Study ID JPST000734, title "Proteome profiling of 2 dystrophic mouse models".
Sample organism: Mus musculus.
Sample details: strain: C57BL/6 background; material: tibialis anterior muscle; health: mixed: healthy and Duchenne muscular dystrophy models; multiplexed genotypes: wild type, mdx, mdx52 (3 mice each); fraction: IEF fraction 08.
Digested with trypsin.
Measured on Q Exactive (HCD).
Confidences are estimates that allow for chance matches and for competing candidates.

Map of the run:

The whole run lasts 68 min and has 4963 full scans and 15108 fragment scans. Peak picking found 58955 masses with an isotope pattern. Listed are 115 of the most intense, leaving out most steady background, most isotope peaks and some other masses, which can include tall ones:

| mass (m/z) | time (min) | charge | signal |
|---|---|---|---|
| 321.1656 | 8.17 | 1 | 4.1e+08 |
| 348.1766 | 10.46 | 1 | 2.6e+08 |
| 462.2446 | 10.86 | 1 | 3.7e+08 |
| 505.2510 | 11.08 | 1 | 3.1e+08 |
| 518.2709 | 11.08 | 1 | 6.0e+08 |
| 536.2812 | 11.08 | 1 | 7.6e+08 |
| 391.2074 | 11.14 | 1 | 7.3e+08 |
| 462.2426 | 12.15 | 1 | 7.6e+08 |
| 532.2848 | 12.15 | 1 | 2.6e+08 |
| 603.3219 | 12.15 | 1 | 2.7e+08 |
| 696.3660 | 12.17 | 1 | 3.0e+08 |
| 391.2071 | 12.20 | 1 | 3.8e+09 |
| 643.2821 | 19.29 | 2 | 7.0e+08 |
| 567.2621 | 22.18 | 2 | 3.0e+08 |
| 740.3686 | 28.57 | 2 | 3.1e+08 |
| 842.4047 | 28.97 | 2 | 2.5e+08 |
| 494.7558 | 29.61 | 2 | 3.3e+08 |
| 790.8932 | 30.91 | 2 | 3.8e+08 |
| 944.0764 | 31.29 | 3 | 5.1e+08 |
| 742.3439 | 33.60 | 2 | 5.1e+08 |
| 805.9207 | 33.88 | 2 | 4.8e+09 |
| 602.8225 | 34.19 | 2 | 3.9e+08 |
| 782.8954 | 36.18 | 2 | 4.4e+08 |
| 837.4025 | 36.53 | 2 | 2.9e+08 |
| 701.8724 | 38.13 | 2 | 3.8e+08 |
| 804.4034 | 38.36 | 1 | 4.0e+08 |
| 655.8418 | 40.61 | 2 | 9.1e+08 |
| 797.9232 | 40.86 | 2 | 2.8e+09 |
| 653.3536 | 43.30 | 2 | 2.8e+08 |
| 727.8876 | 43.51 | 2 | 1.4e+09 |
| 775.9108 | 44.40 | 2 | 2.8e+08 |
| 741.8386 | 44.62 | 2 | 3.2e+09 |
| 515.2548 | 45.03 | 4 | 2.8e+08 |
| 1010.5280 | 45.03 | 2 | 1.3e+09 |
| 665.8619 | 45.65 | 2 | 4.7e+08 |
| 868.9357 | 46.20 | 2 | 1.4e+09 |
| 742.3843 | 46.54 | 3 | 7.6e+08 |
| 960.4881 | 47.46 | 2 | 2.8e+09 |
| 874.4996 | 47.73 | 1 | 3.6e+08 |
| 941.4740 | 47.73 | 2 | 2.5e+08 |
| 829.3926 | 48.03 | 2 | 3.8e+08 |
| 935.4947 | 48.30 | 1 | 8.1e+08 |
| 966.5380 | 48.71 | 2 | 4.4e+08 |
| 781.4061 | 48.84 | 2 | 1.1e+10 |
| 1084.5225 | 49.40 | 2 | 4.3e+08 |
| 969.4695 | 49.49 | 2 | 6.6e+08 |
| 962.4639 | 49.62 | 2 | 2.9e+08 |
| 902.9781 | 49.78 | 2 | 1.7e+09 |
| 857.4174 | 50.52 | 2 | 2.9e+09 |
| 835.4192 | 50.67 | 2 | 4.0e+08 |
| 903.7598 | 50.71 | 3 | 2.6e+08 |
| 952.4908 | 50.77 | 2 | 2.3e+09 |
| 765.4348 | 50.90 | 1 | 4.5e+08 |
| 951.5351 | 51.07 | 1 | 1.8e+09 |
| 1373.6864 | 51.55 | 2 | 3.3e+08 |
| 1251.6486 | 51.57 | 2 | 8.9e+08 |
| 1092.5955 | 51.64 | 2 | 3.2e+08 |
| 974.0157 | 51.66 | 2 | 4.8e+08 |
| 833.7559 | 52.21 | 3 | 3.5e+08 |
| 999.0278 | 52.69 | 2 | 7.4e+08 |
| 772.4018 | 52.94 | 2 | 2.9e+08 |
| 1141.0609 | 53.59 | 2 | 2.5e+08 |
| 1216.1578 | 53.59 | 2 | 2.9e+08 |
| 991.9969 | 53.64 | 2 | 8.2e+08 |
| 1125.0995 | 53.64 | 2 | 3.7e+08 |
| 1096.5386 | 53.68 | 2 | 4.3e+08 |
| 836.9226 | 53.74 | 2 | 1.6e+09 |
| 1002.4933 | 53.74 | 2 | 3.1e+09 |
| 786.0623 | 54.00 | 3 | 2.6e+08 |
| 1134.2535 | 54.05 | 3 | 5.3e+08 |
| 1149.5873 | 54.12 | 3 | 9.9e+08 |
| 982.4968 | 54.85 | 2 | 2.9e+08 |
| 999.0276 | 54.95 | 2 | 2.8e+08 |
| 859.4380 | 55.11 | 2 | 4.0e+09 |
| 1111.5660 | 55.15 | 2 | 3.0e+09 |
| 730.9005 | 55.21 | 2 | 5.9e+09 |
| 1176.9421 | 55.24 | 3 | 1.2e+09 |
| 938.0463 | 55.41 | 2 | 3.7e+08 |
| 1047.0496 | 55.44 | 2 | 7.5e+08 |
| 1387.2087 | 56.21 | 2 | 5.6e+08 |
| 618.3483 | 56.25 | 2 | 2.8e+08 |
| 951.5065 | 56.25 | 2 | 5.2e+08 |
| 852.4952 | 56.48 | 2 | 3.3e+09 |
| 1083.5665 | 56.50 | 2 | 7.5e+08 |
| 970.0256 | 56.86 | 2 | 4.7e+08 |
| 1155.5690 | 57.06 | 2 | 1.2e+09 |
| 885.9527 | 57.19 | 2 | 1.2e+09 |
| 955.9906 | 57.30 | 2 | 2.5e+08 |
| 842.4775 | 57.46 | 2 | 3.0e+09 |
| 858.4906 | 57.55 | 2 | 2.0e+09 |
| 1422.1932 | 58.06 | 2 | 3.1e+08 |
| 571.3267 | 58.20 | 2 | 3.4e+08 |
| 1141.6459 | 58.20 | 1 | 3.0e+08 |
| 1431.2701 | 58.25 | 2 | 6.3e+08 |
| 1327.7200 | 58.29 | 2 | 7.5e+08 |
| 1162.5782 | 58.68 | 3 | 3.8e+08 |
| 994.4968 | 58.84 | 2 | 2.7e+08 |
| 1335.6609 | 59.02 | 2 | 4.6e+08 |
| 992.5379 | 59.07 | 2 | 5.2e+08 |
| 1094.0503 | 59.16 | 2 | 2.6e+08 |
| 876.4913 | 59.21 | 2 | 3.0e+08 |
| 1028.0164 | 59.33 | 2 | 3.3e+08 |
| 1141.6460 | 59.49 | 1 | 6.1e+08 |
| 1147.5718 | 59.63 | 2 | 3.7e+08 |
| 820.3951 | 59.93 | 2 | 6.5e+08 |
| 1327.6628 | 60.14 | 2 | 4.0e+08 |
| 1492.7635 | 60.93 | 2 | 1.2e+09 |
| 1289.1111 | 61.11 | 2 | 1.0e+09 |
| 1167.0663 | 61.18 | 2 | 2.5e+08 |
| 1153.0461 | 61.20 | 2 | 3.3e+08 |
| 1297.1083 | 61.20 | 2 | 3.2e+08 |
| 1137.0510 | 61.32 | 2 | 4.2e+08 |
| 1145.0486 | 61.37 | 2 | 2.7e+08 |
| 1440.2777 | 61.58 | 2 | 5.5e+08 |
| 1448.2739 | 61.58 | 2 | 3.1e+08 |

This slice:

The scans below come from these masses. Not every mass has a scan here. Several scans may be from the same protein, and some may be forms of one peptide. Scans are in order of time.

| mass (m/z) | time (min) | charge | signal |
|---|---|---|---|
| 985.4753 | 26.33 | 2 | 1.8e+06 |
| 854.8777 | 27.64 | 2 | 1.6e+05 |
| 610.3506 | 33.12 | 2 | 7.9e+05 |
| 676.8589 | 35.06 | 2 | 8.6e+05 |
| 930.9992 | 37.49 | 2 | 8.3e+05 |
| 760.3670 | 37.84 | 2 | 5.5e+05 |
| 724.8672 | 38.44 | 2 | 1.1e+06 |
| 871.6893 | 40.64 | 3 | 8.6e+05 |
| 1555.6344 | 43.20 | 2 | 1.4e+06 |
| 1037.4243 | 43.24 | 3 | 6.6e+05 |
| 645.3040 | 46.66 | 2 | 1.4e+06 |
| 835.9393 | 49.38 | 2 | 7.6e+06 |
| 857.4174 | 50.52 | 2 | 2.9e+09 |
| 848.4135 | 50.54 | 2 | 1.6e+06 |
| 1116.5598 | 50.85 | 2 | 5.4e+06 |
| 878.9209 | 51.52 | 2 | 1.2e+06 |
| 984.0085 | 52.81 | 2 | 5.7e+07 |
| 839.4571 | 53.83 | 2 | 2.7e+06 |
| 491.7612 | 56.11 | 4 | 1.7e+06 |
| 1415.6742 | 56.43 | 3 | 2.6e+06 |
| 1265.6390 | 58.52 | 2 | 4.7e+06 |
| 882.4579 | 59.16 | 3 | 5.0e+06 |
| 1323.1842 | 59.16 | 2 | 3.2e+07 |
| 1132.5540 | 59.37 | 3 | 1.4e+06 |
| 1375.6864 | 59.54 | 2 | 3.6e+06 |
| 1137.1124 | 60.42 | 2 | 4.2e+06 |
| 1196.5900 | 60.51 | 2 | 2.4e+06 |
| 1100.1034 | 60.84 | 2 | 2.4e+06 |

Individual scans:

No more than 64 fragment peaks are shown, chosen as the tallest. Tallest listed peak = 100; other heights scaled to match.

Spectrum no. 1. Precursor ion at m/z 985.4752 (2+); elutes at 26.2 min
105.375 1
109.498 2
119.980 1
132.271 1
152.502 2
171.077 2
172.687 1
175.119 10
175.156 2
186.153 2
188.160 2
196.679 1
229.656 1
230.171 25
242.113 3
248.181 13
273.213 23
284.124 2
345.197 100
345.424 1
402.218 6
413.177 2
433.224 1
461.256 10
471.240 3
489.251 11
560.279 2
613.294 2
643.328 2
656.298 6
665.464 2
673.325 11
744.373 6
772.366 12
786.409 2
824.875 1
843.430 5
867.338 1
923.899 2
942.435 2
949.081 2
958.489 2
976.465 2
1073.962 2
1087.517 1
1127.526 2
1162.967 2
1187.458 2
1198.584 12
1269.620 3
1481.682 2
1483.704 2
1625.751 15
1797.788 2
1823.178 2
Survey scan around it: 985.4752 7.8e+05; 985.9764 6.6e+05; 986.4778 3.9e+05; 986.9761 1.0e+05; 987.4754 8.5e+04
Interpretation: (tmt)-DGSPGEP(ox)GANGLP(ox)GAAGER, probability 75%
Peak annotations: b1 345.197; intact tag 230.171; y18 1625.751; y13 1198.584; b6 772.366; b3 489.251; y7 673.325; y1 175.119; a3 461.256; a6 744.373; b2 402.218; y7-17 656.298; y9 843.430; int(GSP) 242.113; b3-18 471.240; precursor-18(2+) 976.465; int(PGE) 284.124; y16 1481.682; y8 786.409; y6 560.279; b8 942.435; b5 643.328; int(P(ox)GANG) 413.177; int(P(ox)G) 171.077; b10 1127.526

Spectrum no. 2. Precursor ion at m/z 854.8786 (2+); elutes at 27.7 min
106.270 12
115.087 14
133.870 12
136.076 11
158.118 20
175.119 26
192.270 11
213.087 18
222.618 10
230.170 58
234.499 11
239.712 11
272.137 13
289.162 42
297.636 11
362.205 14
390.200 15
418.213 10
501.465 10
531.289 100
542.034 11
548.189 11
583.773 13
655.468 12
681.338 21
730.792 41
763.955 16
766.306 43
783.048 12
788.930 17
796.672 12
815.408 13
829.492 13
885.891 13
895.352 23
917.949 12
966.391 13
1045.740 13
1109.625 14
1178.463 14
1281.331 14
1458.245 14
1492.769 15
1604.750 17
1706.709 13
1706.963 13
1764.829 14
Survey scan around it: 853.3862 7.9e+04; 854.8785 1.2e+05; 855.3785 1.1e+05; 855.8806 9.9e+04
Interpretation: (tmt)-C(cam)TC(cam)DEAPDLENR, probability 99%
Peak annotations: y4 531.289; intact tag 230.170; b4 766.306; y2 289.162; y1 175.119; b5 895.352; b1 390.200; b8 1178.463; a1 362.205; b6 966.391; y2-17 272.137

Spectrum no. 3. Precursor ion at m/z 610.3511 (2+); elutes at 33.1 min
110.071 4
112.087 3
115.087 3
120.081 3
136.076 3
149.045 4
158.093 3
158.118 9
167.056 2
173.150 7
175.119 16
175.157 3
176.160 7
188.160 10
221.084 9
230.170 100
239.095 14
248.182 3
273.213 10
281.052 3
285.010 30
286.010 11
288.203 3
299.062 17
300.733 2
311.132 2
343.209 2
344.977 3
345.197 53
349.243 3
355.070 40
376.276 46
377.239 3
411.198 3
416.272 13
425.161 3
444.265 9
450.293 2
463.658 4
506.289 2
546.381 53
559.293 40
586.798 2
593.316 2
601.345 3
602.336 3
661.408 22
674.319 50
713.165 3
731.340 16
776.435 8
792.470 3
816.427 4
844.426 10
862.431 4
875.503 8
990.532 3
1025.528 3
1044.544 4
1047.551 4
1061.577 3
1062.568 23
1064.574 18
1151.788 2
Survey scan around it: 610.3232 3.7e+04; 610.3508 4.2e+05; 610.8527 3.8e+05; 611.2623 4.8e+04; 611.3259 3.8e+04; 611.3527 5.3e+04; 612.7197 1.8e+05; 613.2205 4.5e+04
Interpretation: (tmt)-DVDDGLK(tmt), probability 99%
Peak annotations: intact tag 230.170; y3 546.381; b1 345.197; b4 674.319; y1 376.276; b3 559.293; y4 661.408; b5 731.340; a2 416.272; b6 844.426; b2 444.265; y6 875.503; y5 776.435; a6 816.427; precursor-18(2+) 601.345

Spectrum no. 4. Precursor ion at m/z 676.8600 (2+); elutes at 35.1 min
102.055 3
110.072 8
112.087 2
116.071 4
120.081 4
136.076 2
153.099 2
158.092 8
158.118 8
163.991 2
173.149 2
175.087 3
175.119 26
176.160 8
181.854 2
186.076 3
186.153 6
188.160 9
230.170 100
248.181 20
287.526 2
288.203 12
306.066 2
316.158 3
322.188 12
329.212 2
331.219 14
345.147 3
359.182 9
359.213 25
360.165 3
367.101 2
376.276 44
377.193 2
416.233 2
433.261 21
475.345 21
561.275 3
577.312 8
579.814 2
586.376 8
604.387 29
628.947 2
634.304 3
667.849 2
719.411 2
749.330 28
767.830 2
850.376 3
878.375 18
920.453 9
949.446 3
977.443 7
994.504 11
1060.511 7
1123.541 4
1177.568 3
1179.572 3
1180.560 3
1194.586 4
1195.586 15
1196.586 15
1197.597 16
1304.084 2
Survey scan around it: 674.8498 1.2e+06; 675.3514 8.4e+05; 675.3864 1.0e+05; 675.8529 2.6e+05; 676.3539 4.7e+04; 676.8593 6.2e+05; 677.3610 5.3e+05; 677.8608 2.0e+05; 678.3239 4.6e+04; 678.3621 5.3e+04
Interpretation: (tmt)-EEM(ox)NEVK(tmt), probability 45%
Peak annotations: intact tag 230.170; y1 376.276; y3 604.387; b4 749.330; b1 359.213; y2 475.345; b5 878.375; a1 331.219; y6 994.504; y3-18 586.376; b6 977.443; a6 949.446; Imm-E 102.055; a5 850.376; precursor-18(2+) 667.849

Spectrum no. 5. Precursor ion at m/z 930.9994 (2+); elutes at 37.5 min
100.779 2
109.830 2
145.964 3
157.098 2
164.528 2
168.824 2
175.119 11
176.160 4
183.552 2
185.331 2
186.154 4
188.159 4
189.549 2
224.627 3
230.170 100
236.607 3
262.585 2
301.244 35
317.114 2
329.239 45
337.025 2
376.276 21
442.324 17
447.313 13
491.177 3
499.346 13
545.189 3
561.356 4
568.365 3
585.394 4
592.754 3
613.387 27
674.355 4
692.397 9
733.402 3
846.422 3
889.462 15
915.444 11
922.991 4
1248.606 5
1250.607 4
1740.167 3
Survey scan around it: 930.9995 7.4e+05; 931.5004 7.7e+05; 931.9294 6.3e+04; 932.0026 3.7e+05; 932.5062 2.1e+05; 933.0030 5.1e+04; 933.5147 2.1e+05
Interpretation: (tmt)-VLGNPSNEEMNAK(tmt), probability 99%
Peak annotations: intact tag 230.170; b1 329.239; a1 301.244; b4 613.387; y1 376.276; b2 442.324; y2 447.313; b3 499.346; y4 692.397; y9 1248.606; y3 561.356; a4 585.394

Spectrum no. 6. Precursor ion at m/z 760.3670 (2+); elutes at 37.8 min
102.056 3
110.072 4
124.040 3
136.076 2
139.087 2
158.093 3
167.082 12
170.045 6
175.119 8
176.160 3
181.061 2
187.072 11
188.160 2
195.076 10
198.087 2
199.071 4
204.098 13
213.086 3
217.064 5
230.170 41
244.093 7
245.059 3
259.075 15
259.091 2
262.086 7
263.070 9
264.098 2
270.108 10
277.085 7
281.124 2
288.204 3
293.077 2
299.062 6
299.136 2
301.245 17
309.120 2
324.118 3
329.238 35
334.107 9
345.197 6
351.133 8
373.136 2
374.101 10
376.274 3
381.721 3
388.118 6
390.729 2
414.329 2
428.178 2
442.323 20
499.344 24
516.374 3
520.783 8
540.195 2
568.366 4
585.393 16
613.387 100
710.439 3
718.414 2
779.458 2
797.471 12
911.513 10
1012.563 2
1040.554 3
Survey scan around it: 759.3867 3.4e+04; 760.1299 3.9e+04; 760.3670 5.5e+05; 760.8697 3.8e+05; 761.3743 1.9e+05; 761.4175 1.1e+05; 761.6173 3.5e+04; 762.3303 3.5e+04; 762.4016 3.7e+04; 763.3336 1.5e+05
Relative to scan 5, the neutral mass is about 341.26 Da lighter. Shared peaks include that scan's b1, b2, b3 and b4. Shifted by that mass: scan 5's y4 to 351.133 (y3 here).
Interpretation: (tmt)-VLGNPSNEEM(ox)NA, probability 99%
Peak annotations: b4 613.387; intact tag 230.170; b1 329.238; b3 499.344; b2 442.323; a1 301.245; a4 585.393; int(EM(ox)-18) 259.075; y2 204.098; b6 797.471; y2-17 187.072; b7 911.513; y3-17 334.107; y3 351.133; int(NE) 244.093; int(EM(ox)) 277.085; int(M(ox)N) 262.086; b5 710.439; Imm-E 102.056; b8 1040.554; int(NPS-18) 281.124; b6-18 779.458; int(NPS) 299.136; a8 1012.563; int(EE) 259.091; int(PSNE) 428.178; a2 414.329; int(NEE) 373.136

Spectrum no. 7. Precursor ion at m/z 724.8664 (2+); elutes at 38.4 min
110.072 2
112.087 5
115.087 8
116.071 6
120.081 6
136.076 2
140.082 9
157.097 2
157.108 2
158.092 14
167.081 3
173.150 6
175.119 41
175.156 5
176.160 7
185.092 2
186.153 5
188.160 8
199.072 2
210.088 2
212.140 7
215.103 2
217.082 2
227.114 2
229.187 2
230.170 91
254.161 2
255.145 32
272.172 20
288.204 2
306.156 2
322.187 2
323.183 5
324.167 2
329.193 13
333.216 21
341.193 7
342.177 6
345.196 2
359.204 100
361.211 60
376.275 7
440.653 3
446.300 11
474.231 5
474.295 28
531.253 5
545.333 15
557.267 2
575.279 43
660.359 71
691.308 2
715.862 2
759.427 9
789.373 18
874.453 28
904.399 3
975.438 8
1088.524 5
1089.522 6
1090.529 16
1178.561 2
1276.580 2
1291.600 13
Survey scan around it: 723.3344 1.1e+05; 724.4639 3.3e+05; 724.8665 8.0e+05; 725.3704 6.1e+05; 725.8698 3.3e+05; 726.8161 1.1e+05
Interpretation: (tmt)-MIADVDTDSPR, probability 99%
Peak annotations: y3 359.204; intact tag 230.170; b4 660.359; b1 361.211; y5 575.279; y1 175.119; y2-17 255.145; b6 874.453; b2 474.295; a1 333.216; y2 272.172; y7 789.373; b8 1090.529; b3 545.333; y1-17 158.092; a2 446.300; b5 759.427; y9 975.438; y3-18 341.193; y3-17 342.177; y10 iso1 1089.522; Imm-R-17 112.087; y4 474.231; y10 1088.524; y8 904.399; int(SP-18) 167.081; int(SP) 185.092; int(DV) 215.103; y2-18 254.161; precursor-18(2+) 715.862; int(DT-18) 199.072; y1-18 157.108; int(SP-28) 157.097; int(DT) 217.082; y5-18 557.267

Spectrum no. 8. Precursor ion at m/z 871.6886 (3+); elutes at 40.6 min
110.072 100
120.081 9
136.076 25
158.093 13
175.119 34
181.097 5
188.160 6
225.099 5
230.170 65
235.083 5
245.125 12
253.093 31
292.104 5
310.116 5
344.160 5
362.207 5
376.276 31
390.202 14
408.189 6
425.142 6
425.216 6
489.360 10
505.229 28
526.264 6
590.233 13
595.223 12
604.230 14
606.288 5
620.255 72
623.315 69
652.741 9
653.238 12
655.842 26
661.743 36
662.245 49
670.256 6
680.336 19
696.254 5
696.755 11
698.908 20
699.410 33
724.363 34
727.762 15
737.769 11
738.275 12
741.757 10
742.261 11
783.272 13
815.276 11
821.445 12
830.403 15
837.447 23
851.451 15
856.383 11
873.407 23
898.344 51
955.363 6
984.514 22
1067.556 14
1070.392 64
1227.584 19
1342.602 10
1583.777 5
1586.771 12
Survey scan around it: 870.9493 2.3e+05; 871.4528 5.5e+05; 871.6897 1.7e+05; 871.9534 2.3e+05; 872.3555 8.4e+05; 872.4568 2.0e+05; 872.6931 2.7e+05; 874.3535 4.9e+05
Interpretation: (tmt)-C(cam)DDYDGDHDC(cam)M(ox)FLTPTYSR, probability 99%
Peak annotations: Imm-H 110.072; b3 620.255; y5 623.315; intact tag 230.170; b7 1070.392; b5 898.344; b9(2+) iso1 662.245; b9(2+) 661.743; y6 724.363; y1 175.119; int(DH) 253.093; b2 505.229; Imm-Y 136.076; y7 837.447; y8 984.514; y10-64 1227.584; b8(2+) 604.230; y9-64 1067.556; b1 390.202; y1-17 158.093; b8-18(2+) 595.223; b9-18(2+) iso1 653.238; y2-17 245.125; b11(2+) 815.276; b10(2+) iso1 742.261; y11-64 1342.602; b10(2+) 741.757; Imm-F 120.081; b9-18(2+) 652.741; int(DGDH) 425.142; y3 425.216; y3-17 408.189; b6 955.363; y4 526.264; y5-17 606.288; int(DH-28) 225.099; a1 362.207; int(GDH) 310.116

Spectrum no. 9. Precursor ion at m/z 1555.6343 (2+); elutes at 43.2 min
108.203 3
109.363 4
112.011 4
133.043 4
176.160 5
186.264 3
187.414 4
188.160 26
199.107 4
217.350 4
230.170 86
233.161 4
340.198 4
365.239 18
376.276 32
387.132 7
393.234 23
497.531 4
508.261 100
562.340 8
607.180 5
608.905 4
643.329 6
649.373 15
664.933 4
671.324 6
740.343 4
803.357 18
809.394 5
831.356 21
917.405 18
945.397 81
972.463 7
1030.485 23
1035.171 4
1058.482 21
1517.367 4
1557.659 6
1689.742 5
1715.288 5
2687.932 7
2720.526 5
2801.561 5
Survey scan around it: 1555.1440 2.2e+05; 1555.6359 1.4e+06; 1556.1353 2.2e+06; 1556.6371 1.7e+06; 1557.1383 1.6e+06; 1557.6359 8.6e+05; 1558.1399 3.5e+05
Interpretation: (tmt)-YDYC(cam)NIPEC(cam)EEEC(cam)M(ox)YC(cam)SGEK(tmt), probability 99%
Peak annotations: b2 508.261; intact tag 230.170; b5 945.397; y1 376.276; a6 1030.485; b1 393.234; b6 1058.482; b4 831.356; a1 365.239; a4 803.357; a5 917.405; y4 649.373; y3 562.340; y6 972.463; int(PEC(cam)) 387.132; a3 643.329; b3 671.324; Imm-C(cam) 133.043

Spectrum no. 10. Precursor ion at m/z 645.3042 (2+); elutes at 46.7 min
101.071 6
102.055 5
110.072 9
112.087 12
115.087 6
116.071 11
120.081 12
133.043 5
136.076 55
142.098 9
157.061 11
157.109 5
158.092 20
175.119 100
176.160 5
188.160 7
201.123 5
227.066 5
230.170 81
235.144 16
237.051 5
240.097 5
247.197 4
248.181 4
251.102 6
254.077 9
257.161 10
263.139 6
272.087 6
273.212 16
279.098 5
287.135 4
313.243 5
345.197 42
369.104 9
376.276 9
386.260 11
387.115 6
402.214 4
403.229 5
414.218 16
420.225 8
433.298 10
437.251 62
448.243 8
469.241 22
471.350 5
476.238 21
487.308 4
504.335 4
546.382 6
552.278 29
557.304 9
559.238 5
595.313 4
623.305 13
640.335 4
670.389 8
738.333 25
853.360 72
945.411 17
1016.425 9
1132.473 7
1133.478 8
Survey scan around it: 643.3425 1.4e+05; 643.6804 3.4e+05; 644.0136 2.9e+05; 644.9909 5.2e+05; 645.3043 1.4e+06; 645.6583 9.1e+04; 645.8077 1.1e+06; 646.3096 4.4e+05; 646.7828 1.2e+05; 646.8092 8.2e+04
Interpretation: (tmt)-DMFDDYVR, probability 99%
Peak annotations: y1 175.119; intact tag 230.170; b5 853.360; y3 437.251; Imm-Y 136.076; b1 345.197; y4 552.278; b4 738.333; b2 476.238; y1-17 158.092; y7 945.411; int(YV-28) 235.144; b3 623.305; Imm-F 120.081; Imm-R-17 112.087; y2-17 257.161; b6 1016.425; a2 448.243; y3-17 420.225; int(YV) 263.139; int(DY-28) 251.102; int(DY) 279.098; y1-18 157.109; a3 595.313

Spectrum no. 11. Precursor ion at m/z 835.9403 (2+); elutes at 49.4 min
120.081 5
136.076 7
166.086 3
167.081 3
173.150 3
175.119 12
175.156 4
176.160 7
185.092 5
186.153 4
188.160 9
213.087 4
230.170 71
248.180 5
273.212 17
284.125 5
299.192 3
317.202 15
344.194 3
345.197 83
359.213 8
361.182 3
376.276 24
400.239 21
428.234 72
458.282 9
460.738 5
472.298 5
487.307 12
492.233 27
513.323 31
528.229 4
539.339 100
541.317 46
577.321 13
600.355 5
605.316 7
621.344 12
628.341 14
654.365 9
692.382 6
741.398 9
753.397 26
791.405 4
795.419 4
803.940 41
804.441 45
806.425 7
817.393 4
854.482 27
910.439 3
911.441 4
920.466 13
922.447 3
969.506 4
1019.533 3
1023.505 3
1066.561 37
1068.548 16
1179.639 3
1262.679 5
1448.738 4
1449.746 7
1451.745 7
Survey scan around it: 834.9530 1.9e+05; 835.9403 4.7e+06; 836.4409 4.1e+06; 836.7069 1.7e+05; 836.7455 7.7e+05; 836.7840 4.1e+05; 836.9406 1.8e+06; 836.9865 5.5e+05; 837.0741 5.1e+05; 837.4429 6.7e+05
Interpretation: (tmt)-DM(ox)IPDLSDYK(tmt), probability 99%
Peak annotations: y2 539.339; b1 345.197; b2-64 428.234; intact tag 230.170; b3-64 541.317; precursor-64(2+) iso1 804.441; precursor-64(2+) 803.940; y7 1066.561; b2 492.233; y5 854.482; b5-64 753.397; y1 376.276; a1 317.202; a3 577.321; y4 741.398; y3 654.365; Imm-Y 136.076; b3 605.316; y9-64 1262.679; b5 817.393; y6 969.506; int(PDLSD) 528.229; y8 1179.639

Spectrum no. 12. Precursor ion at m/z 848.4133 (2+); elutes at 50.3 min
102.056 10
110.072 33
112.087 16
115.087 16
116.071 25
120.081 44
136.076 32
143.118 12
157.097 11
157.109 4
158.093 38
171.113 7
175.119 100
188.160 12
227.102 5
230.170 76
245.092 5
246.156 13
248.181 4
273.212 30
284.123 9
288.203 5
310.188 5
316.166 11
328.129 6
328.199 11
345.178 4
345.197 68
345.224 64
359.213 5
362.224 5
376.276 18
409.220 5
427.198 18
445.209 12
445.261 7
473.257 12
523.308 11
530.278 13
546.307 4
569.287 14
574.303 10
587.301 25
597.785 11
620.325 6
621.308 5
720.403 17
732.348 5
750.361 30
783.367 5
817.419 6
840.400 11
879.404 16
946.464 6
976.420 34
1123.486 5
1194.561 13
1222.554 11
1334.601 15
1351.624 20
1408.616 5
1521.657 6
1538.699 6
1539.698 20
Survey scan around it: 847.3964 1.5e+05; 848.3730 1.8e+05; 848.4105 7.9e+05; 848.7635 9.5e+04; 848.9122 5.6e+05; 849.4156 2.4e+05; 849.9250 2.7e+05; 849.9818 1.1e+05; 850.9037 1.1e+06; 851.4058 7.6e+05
Interpretation: (tmt)-DQGGYED(-h2o)FVEGLR, probability 90%
Peak annotations: y1 175.119; intact tag 230.170; b1 345.197; y3 345.224; Imm-F 120.081; y1-17 158.093; b7 976.420; Imm-Y 136.076; b5 750.361; b4 587.301; y6 720.403; Imm-R-17 112.087; b6 879.404; y12-17 1334.601; b4-18 569.287; b3 530.278; a9 1194.561; int(GL-28) 143.118; b2 473.257; y3-17 328.199; b9 1222.554; Imm-E 102.056; a2 445.261; int(GL) 171.113; y7 817.419; y8 946.464; b11 1408.616; int(D(-h2o)F) 245.092; b5-18 732.348; y2 288.203; b8 1123.486; y1-18 157.109

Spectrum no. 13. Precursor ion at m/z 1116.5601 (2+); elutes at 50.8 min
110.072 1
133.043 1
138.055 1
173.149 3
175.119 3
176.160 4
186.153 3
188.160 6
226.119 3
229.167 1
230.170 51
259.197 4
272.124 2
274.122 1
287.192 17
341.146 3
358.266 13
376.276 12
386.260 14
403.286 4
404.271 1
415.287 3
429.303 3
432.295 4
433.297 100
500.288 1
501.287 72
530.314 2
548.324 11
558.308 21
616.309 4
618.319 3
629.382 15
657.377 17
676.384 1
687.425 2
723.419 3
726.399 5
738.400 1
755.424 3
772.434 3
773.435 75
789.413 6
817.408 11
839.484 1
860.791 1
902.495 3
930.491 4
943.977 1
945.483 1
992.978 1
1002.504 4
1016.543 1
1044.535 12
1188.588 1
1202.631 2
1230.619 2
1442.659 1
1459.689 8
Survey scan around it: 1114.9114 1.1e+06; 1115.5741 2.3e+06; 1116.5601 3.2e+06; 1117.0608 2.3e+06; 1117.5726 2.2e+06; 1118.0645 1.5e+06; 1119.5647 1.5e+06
Interpretation: (tmt)-GVDGVC(cam)LNWGGDPQDGK(tmt), probability 99%
Peak annotations: y2 433.297; y5 773.435; b3 501.287; intact tag 230.170; b4 558.308; b1 287.192; b5 657.377; a5 629.382; b2 386.260; a2 358.266; b8 1044.535; y1 376.276; y3 548.324; b6 817.408; b12 1459.689; a6 789.413; b7 930.491; y8 1002.504; a1 259.197; y5-18 755.424; int(DPQ) 341.146; y2-18 415.287; int(PQ) 226.119; a7 902.495; b9 1230.619; int(VDG) 272.124; y3-18 530.314; a8 1016.543; y7 945.483; Imm-C(cam) 133.043; y9 1188.588; y4 676.384; int(C(cam)L) 274.122; b12-17 1442.659

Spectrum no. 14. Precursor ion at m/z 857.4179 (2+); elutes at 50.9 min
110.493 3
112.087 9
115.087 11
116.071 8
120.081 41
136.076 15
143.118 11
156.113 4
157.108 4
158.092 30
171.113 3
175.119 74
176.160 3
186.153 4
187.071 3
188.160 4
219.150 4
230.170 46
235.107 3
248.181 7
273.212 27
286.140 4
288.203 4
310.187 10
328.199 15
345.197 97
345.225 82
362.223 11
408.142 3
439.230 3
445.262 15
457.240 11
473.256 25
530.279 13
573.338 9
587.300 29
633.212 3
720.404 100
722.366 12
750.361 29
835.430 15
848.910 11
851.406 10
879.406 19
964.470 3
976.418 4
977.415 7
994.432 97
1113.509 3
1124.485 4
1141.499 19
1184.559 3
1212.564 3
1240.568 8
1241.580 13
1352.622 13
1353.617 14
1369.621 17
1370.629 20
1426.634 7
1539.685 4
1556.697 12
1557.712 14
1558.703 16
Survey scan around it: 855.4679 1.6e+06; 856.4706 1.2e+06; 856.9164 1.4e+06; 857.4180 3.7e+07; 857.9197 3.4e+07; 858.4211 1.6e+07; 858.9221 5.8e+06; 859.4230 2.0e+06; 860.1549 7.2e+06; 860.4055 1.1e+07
Relative to scan 12, the neutral mass is about 18.01 Da heavier. The peaks in common include scan 12's b3, b4, b5, b6, y1, y2, y3 and y6. Shifted by that mass: that scan's b7 to 994.432, b8 to 1141.499, b9 to 1240.568, b11 to 1426.634, y7 to 835.430.
Interpretation: (tmt)-DQGGYEDFVEGLR, probability 99%
Peak annotations: y6 720.404; b7 994.432; b1 345.197; y3 345.225; y1 175.119; intact tag 230.170; Imm-F 120.081; y1-17 158.092; b4 587.300; b5 750.361; b2 473.256; b10 iso1 1370.629; b6 879.406; b8 1141.499; b10 1369.621; a2 445.262; Imm-Y 136.076; y7 835.430; y3-17 328.199; y12-17 iso1 1353.617; b3 530.279; y12-17 1352.622; y11 1241.580; a5 722.366; y4-17 457.240; int(GL-28) 143.118; precursor-17(2+) 848.910; a6 851.406; y5 573.338; Imm-R-17 112.087; b9 1240.568; b11 1426.634; y2 288.203; y1-18 157.108; int(VEG) 286.140; b7-18 976.418; a8 1113.509; int(YED) 408.142; y10 1184.559; int(GL) 171.113; y8 964.470; int(EG) 187.071

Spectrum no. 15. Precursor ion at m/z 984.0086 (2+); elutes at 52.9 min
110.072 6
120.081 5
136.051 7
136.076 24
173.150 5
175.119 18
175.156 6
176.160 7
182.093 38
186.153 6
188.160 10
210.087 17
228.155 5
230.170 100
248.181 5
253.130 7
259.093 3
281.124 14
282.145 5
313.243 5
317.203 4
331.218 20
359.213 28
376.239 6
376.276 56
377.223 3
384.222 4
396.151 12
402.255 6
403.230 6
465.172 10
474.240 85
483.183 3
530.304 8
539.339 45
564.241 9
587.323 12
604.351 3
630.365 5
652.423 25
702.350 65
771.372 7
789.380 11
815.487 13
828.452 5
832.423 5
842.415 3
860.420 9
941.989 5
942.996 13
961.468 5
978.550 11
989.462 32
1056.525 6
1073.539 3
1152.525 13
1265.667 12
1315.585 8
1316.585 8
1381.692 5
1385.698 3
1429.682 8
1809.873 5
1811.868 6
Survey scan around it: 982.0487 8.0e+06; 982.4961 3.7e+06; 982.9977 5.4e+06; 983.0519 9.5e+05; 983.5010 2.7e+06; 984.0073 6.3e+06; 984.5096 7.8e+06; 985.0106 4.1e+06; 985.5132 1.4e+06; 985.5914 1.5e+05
Interpretation: (tmt)-EDLDSAEYYLYK(tmt), probability 99%
Peak annotations: intact tag 230.170; b2 474.240; b4 702.350; y1 376.276; y2 539.339; b7 989.462; b1 359.213; y3 652.423; Imm-Y 136.076; a1 331.218; y4 815.487; b8 1152.525; b3 587.323; y8 1265.667; b5 789.380; y5 978.550; b6 860.420; b9 iso1 1316.585; b9 1315.585; b5-18 771.372; a6 832.423; a7 961.468; b6-18 842.415

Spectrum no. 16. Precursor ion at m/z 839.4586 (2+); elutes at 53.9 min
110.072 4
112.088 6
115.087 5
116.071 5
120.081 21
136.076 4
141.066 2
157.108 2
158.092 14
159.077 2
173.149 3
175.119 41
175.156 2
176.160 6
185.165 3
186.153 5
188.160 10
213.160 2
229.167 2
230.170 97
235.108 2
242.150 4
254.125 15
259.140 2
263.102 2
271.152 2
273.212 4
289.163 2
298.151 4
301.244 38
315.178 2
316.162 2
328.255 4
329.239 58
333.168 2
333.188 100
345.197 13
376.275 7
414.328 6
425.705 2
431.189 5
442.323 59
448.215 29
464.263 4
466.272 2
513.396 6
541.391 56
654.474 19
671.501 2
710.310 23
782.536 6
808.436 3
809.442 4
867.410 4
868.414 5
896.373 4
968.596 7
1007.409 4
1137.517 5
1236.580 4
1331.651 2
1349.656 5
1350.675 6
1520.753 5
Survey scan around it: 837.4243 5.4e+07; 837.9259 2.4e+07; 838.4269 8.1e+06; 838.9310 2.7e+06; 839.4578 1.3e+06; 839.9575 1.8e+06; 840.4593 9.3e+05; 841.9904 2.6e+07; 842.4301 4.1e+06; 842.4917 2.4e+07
Interpretation: (tmt)-VLVIQADFDDGTR, probability 99%
Peak annotations: y3 333.188; intact tag 230.170; b2 442.323; b1 329.239; b3 541.391; y1 175.119; a1 301.244; y4 448.215; y6 710.310; Imm-F 120.081; b4 654.474; y1-17 158.092; b7 968.596; b5 782.536; a2 414.328; a3 513.396; Imm-R-17 112.088; y10 1137.517; y4-17 431.189; y11 1236.580; y9-17 1007.409; int(IQ) 242.150; y8 896.373; int(LV-28) 185.165; y3-18 315.178; int(LV) 213.160; int(GT) 159.077; y3-17 316.162; y12-18 1331.651; int(GT-18) 141.066; y1-18 157.108; int(DF-28) 235.108; y2-17 259.140; int(DF) 263.102

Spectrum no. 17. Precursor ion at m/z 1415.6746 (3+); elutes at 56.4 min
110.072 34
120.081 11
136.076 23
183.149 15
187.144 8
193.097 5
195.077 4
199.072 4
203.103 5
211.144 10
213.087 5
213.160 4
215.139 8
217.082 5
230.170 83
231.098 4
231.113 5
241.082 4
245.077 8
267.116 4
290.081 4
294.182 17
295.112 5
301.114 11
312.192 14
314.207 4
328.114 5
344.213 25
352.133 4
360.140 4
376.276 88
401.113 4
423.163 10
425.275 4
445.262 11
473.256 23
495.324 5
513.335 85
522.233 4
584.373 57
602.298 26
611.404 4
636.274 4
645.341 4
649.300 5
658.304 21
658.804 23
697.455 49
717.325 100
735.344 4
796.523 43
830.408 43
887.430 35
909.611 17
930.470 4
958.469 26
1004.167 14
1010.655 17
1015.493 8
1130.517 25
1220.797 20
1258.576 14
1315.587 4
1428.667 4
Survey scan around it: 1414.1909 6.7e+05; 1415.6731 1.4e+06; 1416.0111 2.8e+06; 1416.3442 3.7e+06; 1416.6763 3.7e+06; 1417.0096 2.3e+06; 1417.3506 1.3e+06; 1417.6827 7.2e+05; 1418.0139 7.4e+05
Interpretation: (tmt)-NEEDIGAGDQGLM(ox)FGYATDETEEC(cam)M(ox)PLTIVLAHK(tmt), probability 99%
Peak annotations: b4 717.325; y1 376.276; y2 513.335; intact tag 230.170; y3 584.373; y4 697.455; b5 830.408; y5 796.523; b6 887.430; Imm-H 110.072; b3 602.298; b7 958.469; b9 1130.517; b1 344.213; b2 473.256; Imm-Y 136.076; y9 1220.797; y7 1010.655; y6 909.611; int(PLT-18) 294.182; int(PL-28) 183.149; int(PLT) 312.192; b10 1258.576; int(GDQ) 301.114; Imm-F 120.081; a2 445.262; int(PL) 211.144; b8 1015.493; int(LT-28) 187.144; int(ED) 245.077; int(LT) 215.139; int(ET-18) 213.087; int(M(ox)F) 295.112; int(ET-28) 203.103; int(TD) 217.082; y2-18 495.324; int(IV) 213.160; int(TD-18) 199.072; int(ET) 231.098; int(M(ox)F-28) 267.116; a7 930.470; int(M(ox)FG) 352.133; b11 1315.587; int(ETE) 360.140; int(TIV) 314.207; int(PLTI) 425.275; int(EC(cam)) 290.081

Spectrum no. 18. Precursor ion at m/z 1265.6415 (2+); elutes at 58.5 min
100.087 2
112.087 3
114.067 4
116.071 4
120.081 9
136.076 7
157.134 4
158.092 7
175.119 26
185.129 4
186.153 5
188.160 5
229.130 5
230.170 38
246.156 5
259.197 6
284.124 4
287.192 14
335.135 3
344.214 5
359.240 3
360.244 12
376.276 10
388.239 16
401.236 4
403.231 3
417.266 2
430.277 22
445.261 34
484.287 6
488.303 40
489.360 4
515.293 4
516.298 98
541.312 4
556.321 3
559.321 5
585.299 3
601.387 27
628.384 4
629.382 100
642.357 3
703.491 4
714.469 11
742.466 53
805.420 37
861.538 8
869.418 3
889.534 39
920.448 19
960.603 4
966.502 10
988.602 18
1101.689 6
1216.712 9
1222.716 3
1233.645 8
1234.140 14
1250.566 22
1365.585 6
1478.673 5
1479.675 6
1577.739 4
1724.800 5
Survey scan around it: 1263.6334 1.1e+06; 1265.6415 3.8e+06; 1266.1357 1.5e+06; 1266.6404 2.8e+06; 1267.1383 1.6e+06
Interpretation: (tmt)-GTGALIFVIDSQDDYM(ox)EALAR, probability 99%
Peak annotations: b5 629.382; b4 516.298; b6 742.466; a4 488.303; b7 889.534; intact tag 230.170; y7-64 805.420; b3 445.261; a5 601.387; y1 175.119; y11-64 1250.566; y4 430.277; y8-64 920.448; b8 988.602; b2 388.239; precursor-64(2+) iso1 1234.140; b1 287.192; a2 360.244; a6 714.469; b10 1216.712; Imm-F 120.081; precursor-64(2+) 1233.645; a7 861.538; y1-17 158.092; Imm-Y 136.076; y12-64 1365.585; a1 259.197; y13-64 iso1 1479.675; b9 1101.689; y2 246.156; y13-64 1478.673; y2-17 229.130; y5 559.321; int(AL) 185.129; y14-64 1577.739; y5-18 541.312; a8 960.603; int(AL-28) 157.134; Imm-R-17 112.087; y7 869.418; y6-64 642.357; y3 359.240; a3 417.266

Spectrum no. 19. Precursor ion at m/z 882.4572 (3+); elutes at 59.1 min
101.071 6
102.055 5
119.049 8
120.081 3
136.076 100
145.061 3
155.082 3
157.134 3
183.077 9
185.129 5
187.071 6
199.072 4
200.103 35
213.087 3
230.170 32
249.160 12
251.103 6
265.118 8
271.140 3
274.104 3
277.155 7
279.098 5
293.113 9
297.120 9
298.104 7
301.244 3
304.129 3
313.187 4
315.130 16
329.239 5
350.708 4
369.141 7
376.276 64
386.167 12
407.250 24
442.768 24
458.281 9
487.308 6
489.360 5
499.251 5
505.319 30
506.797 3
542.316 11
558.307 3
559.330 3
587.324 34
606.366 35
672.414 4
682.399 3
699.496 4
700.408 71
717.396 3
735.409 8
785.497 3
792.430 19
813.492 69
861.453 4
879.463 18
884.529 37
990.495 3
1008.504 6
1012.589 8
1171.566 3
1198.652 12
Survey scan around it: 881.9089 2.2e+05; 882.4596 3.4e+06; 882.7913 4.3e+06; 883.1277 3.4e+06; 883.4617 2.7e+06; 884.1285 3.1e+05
Interpretation: (tmt)-VEEILAQADYLYESGETEK(tmt), probability 99%
Peak annotations: Imm-Y 136.076; b4 700.408; b5 813.492; y1 376.276; b6 884.529; int(AQ) 200.103; y3 606.366; b3 587.324; intact tag 230.170; y2 505.319; y5 792.430; y6 879.463; int(QAD) 315.130; b9 1198.652; int(AQAD) 386.167; int(YL-28) 249.160; int(YE) 293.113; b2 458.281; y4 735.409; int(YE-28) 265.118; b7 1012.589; int(YL) 277.155; Imm-Q 101.071; y2-18 487.308; int(AD) 187.071; y7 1008.504; int(DY-28) 251.103; int(LA) 185.129; b1 329.239; Imm-E 102.055; int(DY) 279.098; int(LAQ) 313.187; y6-18 861.453; a4 672.414; y4-18 717.396; int(AQA) 271.140; a1 301.244; y7-18 990.495; a3 559.330; y8 1171.566; b4-18 682.399; int(LA-28) 157.134; int(SG) 145.061; int(ESG) 274.104; a5 785.497

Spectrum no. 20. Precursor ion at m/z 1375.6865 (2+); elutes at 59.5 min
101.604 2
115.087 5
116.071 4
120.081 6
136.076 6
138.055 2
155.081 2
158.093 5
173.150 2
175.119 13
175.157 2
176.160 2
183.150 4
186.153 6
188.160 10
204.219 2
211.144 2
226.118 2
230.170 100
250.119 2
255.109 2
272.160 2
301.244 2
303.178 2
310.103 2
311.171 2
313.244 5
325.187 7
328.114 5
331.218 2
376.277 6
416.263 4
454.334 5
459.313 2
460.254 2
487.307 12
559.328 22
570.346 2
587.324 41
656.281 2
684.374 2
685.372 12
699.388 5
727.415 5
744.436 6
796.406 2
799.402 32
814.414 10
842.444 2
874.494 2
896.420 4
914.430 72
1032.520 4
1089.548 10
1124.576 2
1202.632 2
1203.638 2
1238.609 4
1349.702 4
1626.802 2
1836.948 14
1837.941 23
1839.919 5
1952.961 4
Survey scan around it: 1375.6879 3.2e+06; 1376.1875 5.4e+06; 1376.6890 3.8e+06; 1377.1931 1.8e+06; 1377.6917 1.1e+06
Interpretation: (tmt)-EK(succ)PDDPLNYFIGGC(cam)AGGLTLGAR, probability 90%
Peak annotations: intact tag 230.170; b5 914.430; b2 587.324; b4 799.402; y18 iso1 1837.941; a2 559.328; y18 1836.948; y1 175.119; y12 1089.548; int(PLN) 325.187; Imm-Y 136.076; y8 744.436; Imm-F 120.081; y1-17 158.093; y8-17 727.415; int(PDD) 328.114; b5-18 896.420; int(PL-28) 183.150; y4 416.263; y14 1349.702; b8 1238.609; y11 1032.520; b3 684.374; y16 1626.802; y3 303.178; y13 iso1 1203.638; y13 1202.632; b7 1124.576; a1 331.218; int(GLT) 272.160; int(PL) 211.144

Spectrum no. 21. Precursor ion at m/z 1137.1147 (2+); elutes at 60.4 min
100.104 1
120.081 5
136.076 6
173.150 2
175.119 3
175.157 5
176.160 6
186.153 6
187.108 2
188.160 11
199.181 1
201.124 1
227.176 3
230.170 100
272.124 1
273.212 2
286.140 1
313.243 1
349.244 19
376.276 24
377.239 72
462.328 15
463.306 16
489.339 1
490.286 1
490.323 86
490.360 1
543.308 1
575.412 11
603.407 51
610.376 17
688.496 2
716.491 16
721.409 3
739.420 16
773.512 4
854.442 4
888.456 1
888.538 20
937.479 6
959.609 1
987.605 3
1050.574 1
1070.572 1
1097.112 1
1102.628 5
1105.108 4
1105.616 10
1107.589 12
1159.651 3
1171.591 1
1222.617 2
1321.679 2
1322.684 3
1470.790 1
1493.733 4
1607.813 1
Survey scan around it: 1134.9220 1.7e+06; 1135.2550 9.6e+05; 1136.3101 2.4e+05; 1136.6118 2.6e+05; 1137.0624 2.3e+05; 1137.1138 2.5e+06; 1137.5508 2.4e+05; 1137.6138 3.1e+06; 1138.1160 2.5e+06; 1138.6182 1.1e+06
Interpretation: (tmt)-FLILGDVDGLM(ox)DEFSK(tmt), probability 99%
Peak annotations: intact tag 230.170; b2 490.323; b1 377.239; b3 603.407; y1 376.276; b6 888.538; a1 349.244; y3 610.376; y4 739.420; y2 463.306; b4 716.491; a2 462.328; y8-64 1107.589; a3 575.412; y6-64 937.479; b8 1102.628; Imm-F 120.081; b5 773.512; y5 854.442; y12-64 1493.733; precursor-64(2+) 1105.108; y4-18 721.409; b7 987.605; int(LI) 227.176; b9 1159.651; y9-64 1222.617; a4 688.496; y10-64 1321.679; int(LI-28) 199.181; a7 959.609; y7-64 1050.574; y8 1171.591; int(GDV) 272.124; int(LGD) 286.140

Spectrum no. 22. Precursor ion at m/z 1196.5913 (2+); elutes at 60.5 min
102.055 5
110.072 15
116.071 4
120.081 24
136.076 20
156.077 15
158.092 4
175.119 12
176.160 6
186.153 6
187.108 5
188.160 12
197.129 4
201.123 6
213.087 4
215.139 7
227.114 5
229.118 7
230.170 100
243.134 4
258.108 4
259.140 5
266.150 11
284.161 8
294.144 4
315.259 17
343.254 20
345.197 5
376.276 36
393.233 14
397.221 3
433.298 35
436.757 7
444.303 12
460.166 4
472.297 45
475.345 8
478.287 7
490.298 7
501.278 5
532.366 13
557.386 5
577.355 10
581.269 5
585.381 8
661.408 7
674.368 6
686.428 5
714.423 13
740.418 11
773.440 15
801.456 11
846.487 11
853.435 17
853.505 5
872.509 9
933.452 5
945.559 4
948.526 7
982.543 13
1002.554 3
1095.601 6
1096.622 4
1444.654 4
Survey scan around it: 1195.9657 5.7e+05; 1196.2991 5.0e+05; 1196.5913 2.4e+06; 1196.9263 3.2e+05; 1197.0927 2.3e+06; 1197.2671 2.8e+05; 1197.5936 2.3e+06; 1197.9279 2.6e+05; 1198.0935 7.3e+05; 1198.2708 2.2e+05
Interpretation: (tmt)-IEIESFFE(me)GEDFSETLTR, probability 40%; or (tmt)-IEIESFFEGE(me)DFSETLTR, probability 40%; or (tmt)-IEIESFFEGED(me)FSETLTR, probability 10%
Peak annotations (best match): intact tag 230.170; b2 472.297; Imm-F 120.081; b1 343.254; a1 315.259; y7 853.435; b4 714.423; a2 444.303; y1 175.119; b5 801.456; b3 585.381; b6 948.526; y4 490.298; b7 1095.601; a4 686.428; Imm-E 102.055; a3 557.386; y2-17 259.140; y12 1444.654; y1-17 158.092

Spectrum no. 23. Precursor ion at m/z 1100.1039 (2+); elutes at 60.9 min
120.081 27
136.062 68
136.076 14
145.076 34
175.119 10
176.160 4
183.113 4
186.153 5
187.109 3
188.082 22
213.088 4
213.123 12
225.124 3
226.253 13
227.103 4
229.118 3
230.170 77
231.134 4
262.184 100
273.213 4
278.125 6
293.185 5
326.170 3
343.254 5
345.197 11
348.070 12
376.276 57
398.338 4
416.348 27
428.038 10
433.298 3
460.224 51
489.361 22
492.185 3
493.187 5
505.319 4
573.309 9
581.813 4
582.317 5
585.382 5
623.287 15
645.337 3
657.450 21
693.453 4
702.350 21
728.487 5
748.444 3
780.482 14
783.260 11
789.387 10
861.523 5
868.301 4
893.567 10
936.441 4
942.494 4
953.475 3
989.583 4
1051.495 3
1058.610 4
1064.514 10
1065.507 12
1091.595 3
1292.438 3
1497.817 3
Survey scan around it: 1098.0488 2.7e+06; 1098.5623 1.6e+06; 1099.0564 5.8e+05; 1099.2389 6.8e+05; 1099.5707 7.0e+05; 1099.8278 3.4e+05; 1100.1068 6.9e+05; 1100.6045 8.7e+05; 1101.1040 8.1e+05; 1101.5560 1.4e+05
Interpretation: (tmt)-DDLESFQLEISGFLK(tmt), probability 99%
Peak annotations: intact tag 230.170; y1 376.276; b2 460.224; Imm-F 120.081; y2 489.361; b4 702.350; y5 780.482; b7 iso1 1065.507; b1 345.197; b7 1064.514; b5 789.387; y6 893.567; b3 573.309; y4 693.453; precursor-17(2+) 1091.595

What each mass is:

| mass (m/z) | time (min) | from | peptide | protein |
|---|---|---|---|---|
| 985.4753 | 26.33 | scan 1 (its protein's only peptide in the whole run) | (tmt)-DGSPGEP(ox)GANGLP(ox)GAAGER (uncertain) | Col3a1, if the peptide is right (rests on one peptide) |
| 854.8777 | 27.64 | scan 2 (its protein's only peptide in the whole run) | (tmt)-C(cam)TC(cam)DEAPDLENR | Wnt9a (rests on one peptide) |
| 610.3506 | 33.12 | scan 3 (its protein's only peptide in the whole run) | (tmt)-DVDDGLK(tmt) | Acaca (rests on one peptide) |
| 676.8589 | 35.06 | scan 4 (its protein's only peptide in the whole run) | (tmt)-EEM(ox)NEVK(tmt) (only a guess) | Csgalnact1, if the peptide is right (rests on one peptide) |
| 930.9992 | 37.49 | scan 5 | (tmt)-VLGNPSNEEMNAK(tmt) | Myl1 |
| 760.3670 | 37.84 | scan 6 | (tmt)-VLGNPSNEEM(ox)NA | Myl1 |
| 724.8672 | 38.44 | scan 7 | (tmt)-MIADVDTDSPR | Bax |
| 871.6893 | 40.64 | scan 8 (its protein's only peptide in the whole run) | (tmt)-C(cam)DDYDGDHDC(cam)M(ox)FLTPTYSR | Pja2 (rests on one peptide) |
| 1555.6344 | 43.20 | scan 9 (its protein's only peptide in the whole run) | (tmt)-YDYC(cam)NIPEC(cam)EEEC(cam)M(ox)YC(cam)SGEK(tmt) | Plg (rests on one peptide) |
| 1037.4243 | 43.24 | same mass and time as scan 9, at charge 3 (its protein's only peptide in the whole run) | (tmt)-YDYC(cam)NIPEC(cam)EEEC(cam)M(ox)YC(cam)SGEK(tmt) | Plg (rests on one peptide) |
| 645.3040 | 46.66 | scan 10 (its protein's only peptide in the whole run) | (tmt)-DMFDDYVR | Mlxipl (rests on one peptide) |
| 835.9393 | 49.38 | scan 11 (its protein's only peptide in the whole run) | (tmt)-DM(ox)IPDLSDYK(tmt) | Opa1 (rests on one peptide) |
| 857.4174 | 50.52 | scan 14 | (tmt)-DQGGYEDFVEGLR | Myl1 |
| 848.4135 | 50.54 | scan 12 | (tmt)-DQGGYED(-h2o)FVEGLR | Myl1 |
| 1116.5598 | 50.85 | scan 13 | (tmt)-GVDGVC(cam)LNWGGDPQDGK(tmt) | Pbxip1 |
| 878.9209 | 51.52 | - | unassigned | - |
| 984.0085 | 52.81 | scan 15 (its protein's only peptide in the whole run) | (tmt)-EDLDSAEYYLYK(tmt) | Mrps27 (rests on one peptide) |
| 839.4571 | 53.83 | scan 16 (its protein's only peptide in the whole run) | (tmt)-VLVIQADFDDGTR | Rnf213 (rests on one peptide) |
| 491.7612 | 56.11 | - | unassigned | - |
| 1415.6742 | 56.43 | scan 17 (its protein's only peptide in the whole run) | (tmt)-NEEDIGAGDQGLM(ox)FGYATDETEEC(cam)M(ox)PLTIVLAHK(tmt) | Mat2a (rests on one peptide) |
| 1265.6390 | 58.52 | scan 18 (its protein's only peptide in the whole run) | (tmt)-GTGALIFVIDSQDDYM(ox)EALAR | Rragd (rests on one peptide) |
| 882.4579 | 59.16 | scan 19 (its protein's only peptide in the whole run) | (tmt)-VEEILAQADYLYESGETEK(tmt) | Rmdn1 (rests on one peptide) |
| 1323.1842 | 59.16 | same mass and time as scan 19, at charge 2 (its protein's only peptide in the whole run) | (tmt)-VEEILAQADYLYESGETEK(tmt) | Rmdn1 (rests on one peptide) |
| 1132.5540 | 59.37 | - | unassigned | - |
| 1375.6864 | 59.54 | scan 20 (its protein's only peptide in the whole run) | (tmt)-EK(succ)PDDPLNYFIGGC(cam)AGGLTLGAR | Ndufa11 (rests on one peptide) |
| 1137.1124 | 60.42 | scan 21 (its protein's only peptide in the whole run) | (tmt)-FLILGDVDGLM(ox)DEFSK(tmt) | Nup107 (rests on one peptide) |
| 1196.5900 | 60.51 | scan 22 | (tmt)-IEIESFFE(me)GEDFSETLTR (site uncertain) | Hspa5 |
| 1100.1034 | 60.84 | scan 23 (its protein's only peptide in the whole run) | (tmt)-DDLESFQLEISGFLK(tmt) | Fam98b (rests on one peptide) |

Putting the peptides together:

- Scans 5, 6, 12 and 14: 3 peptides of Myosin light chain 1/3, skeletal muscle isoform (Myl1, P05977). These scans cover residues 88-100 and 119-131 of its 188 residues.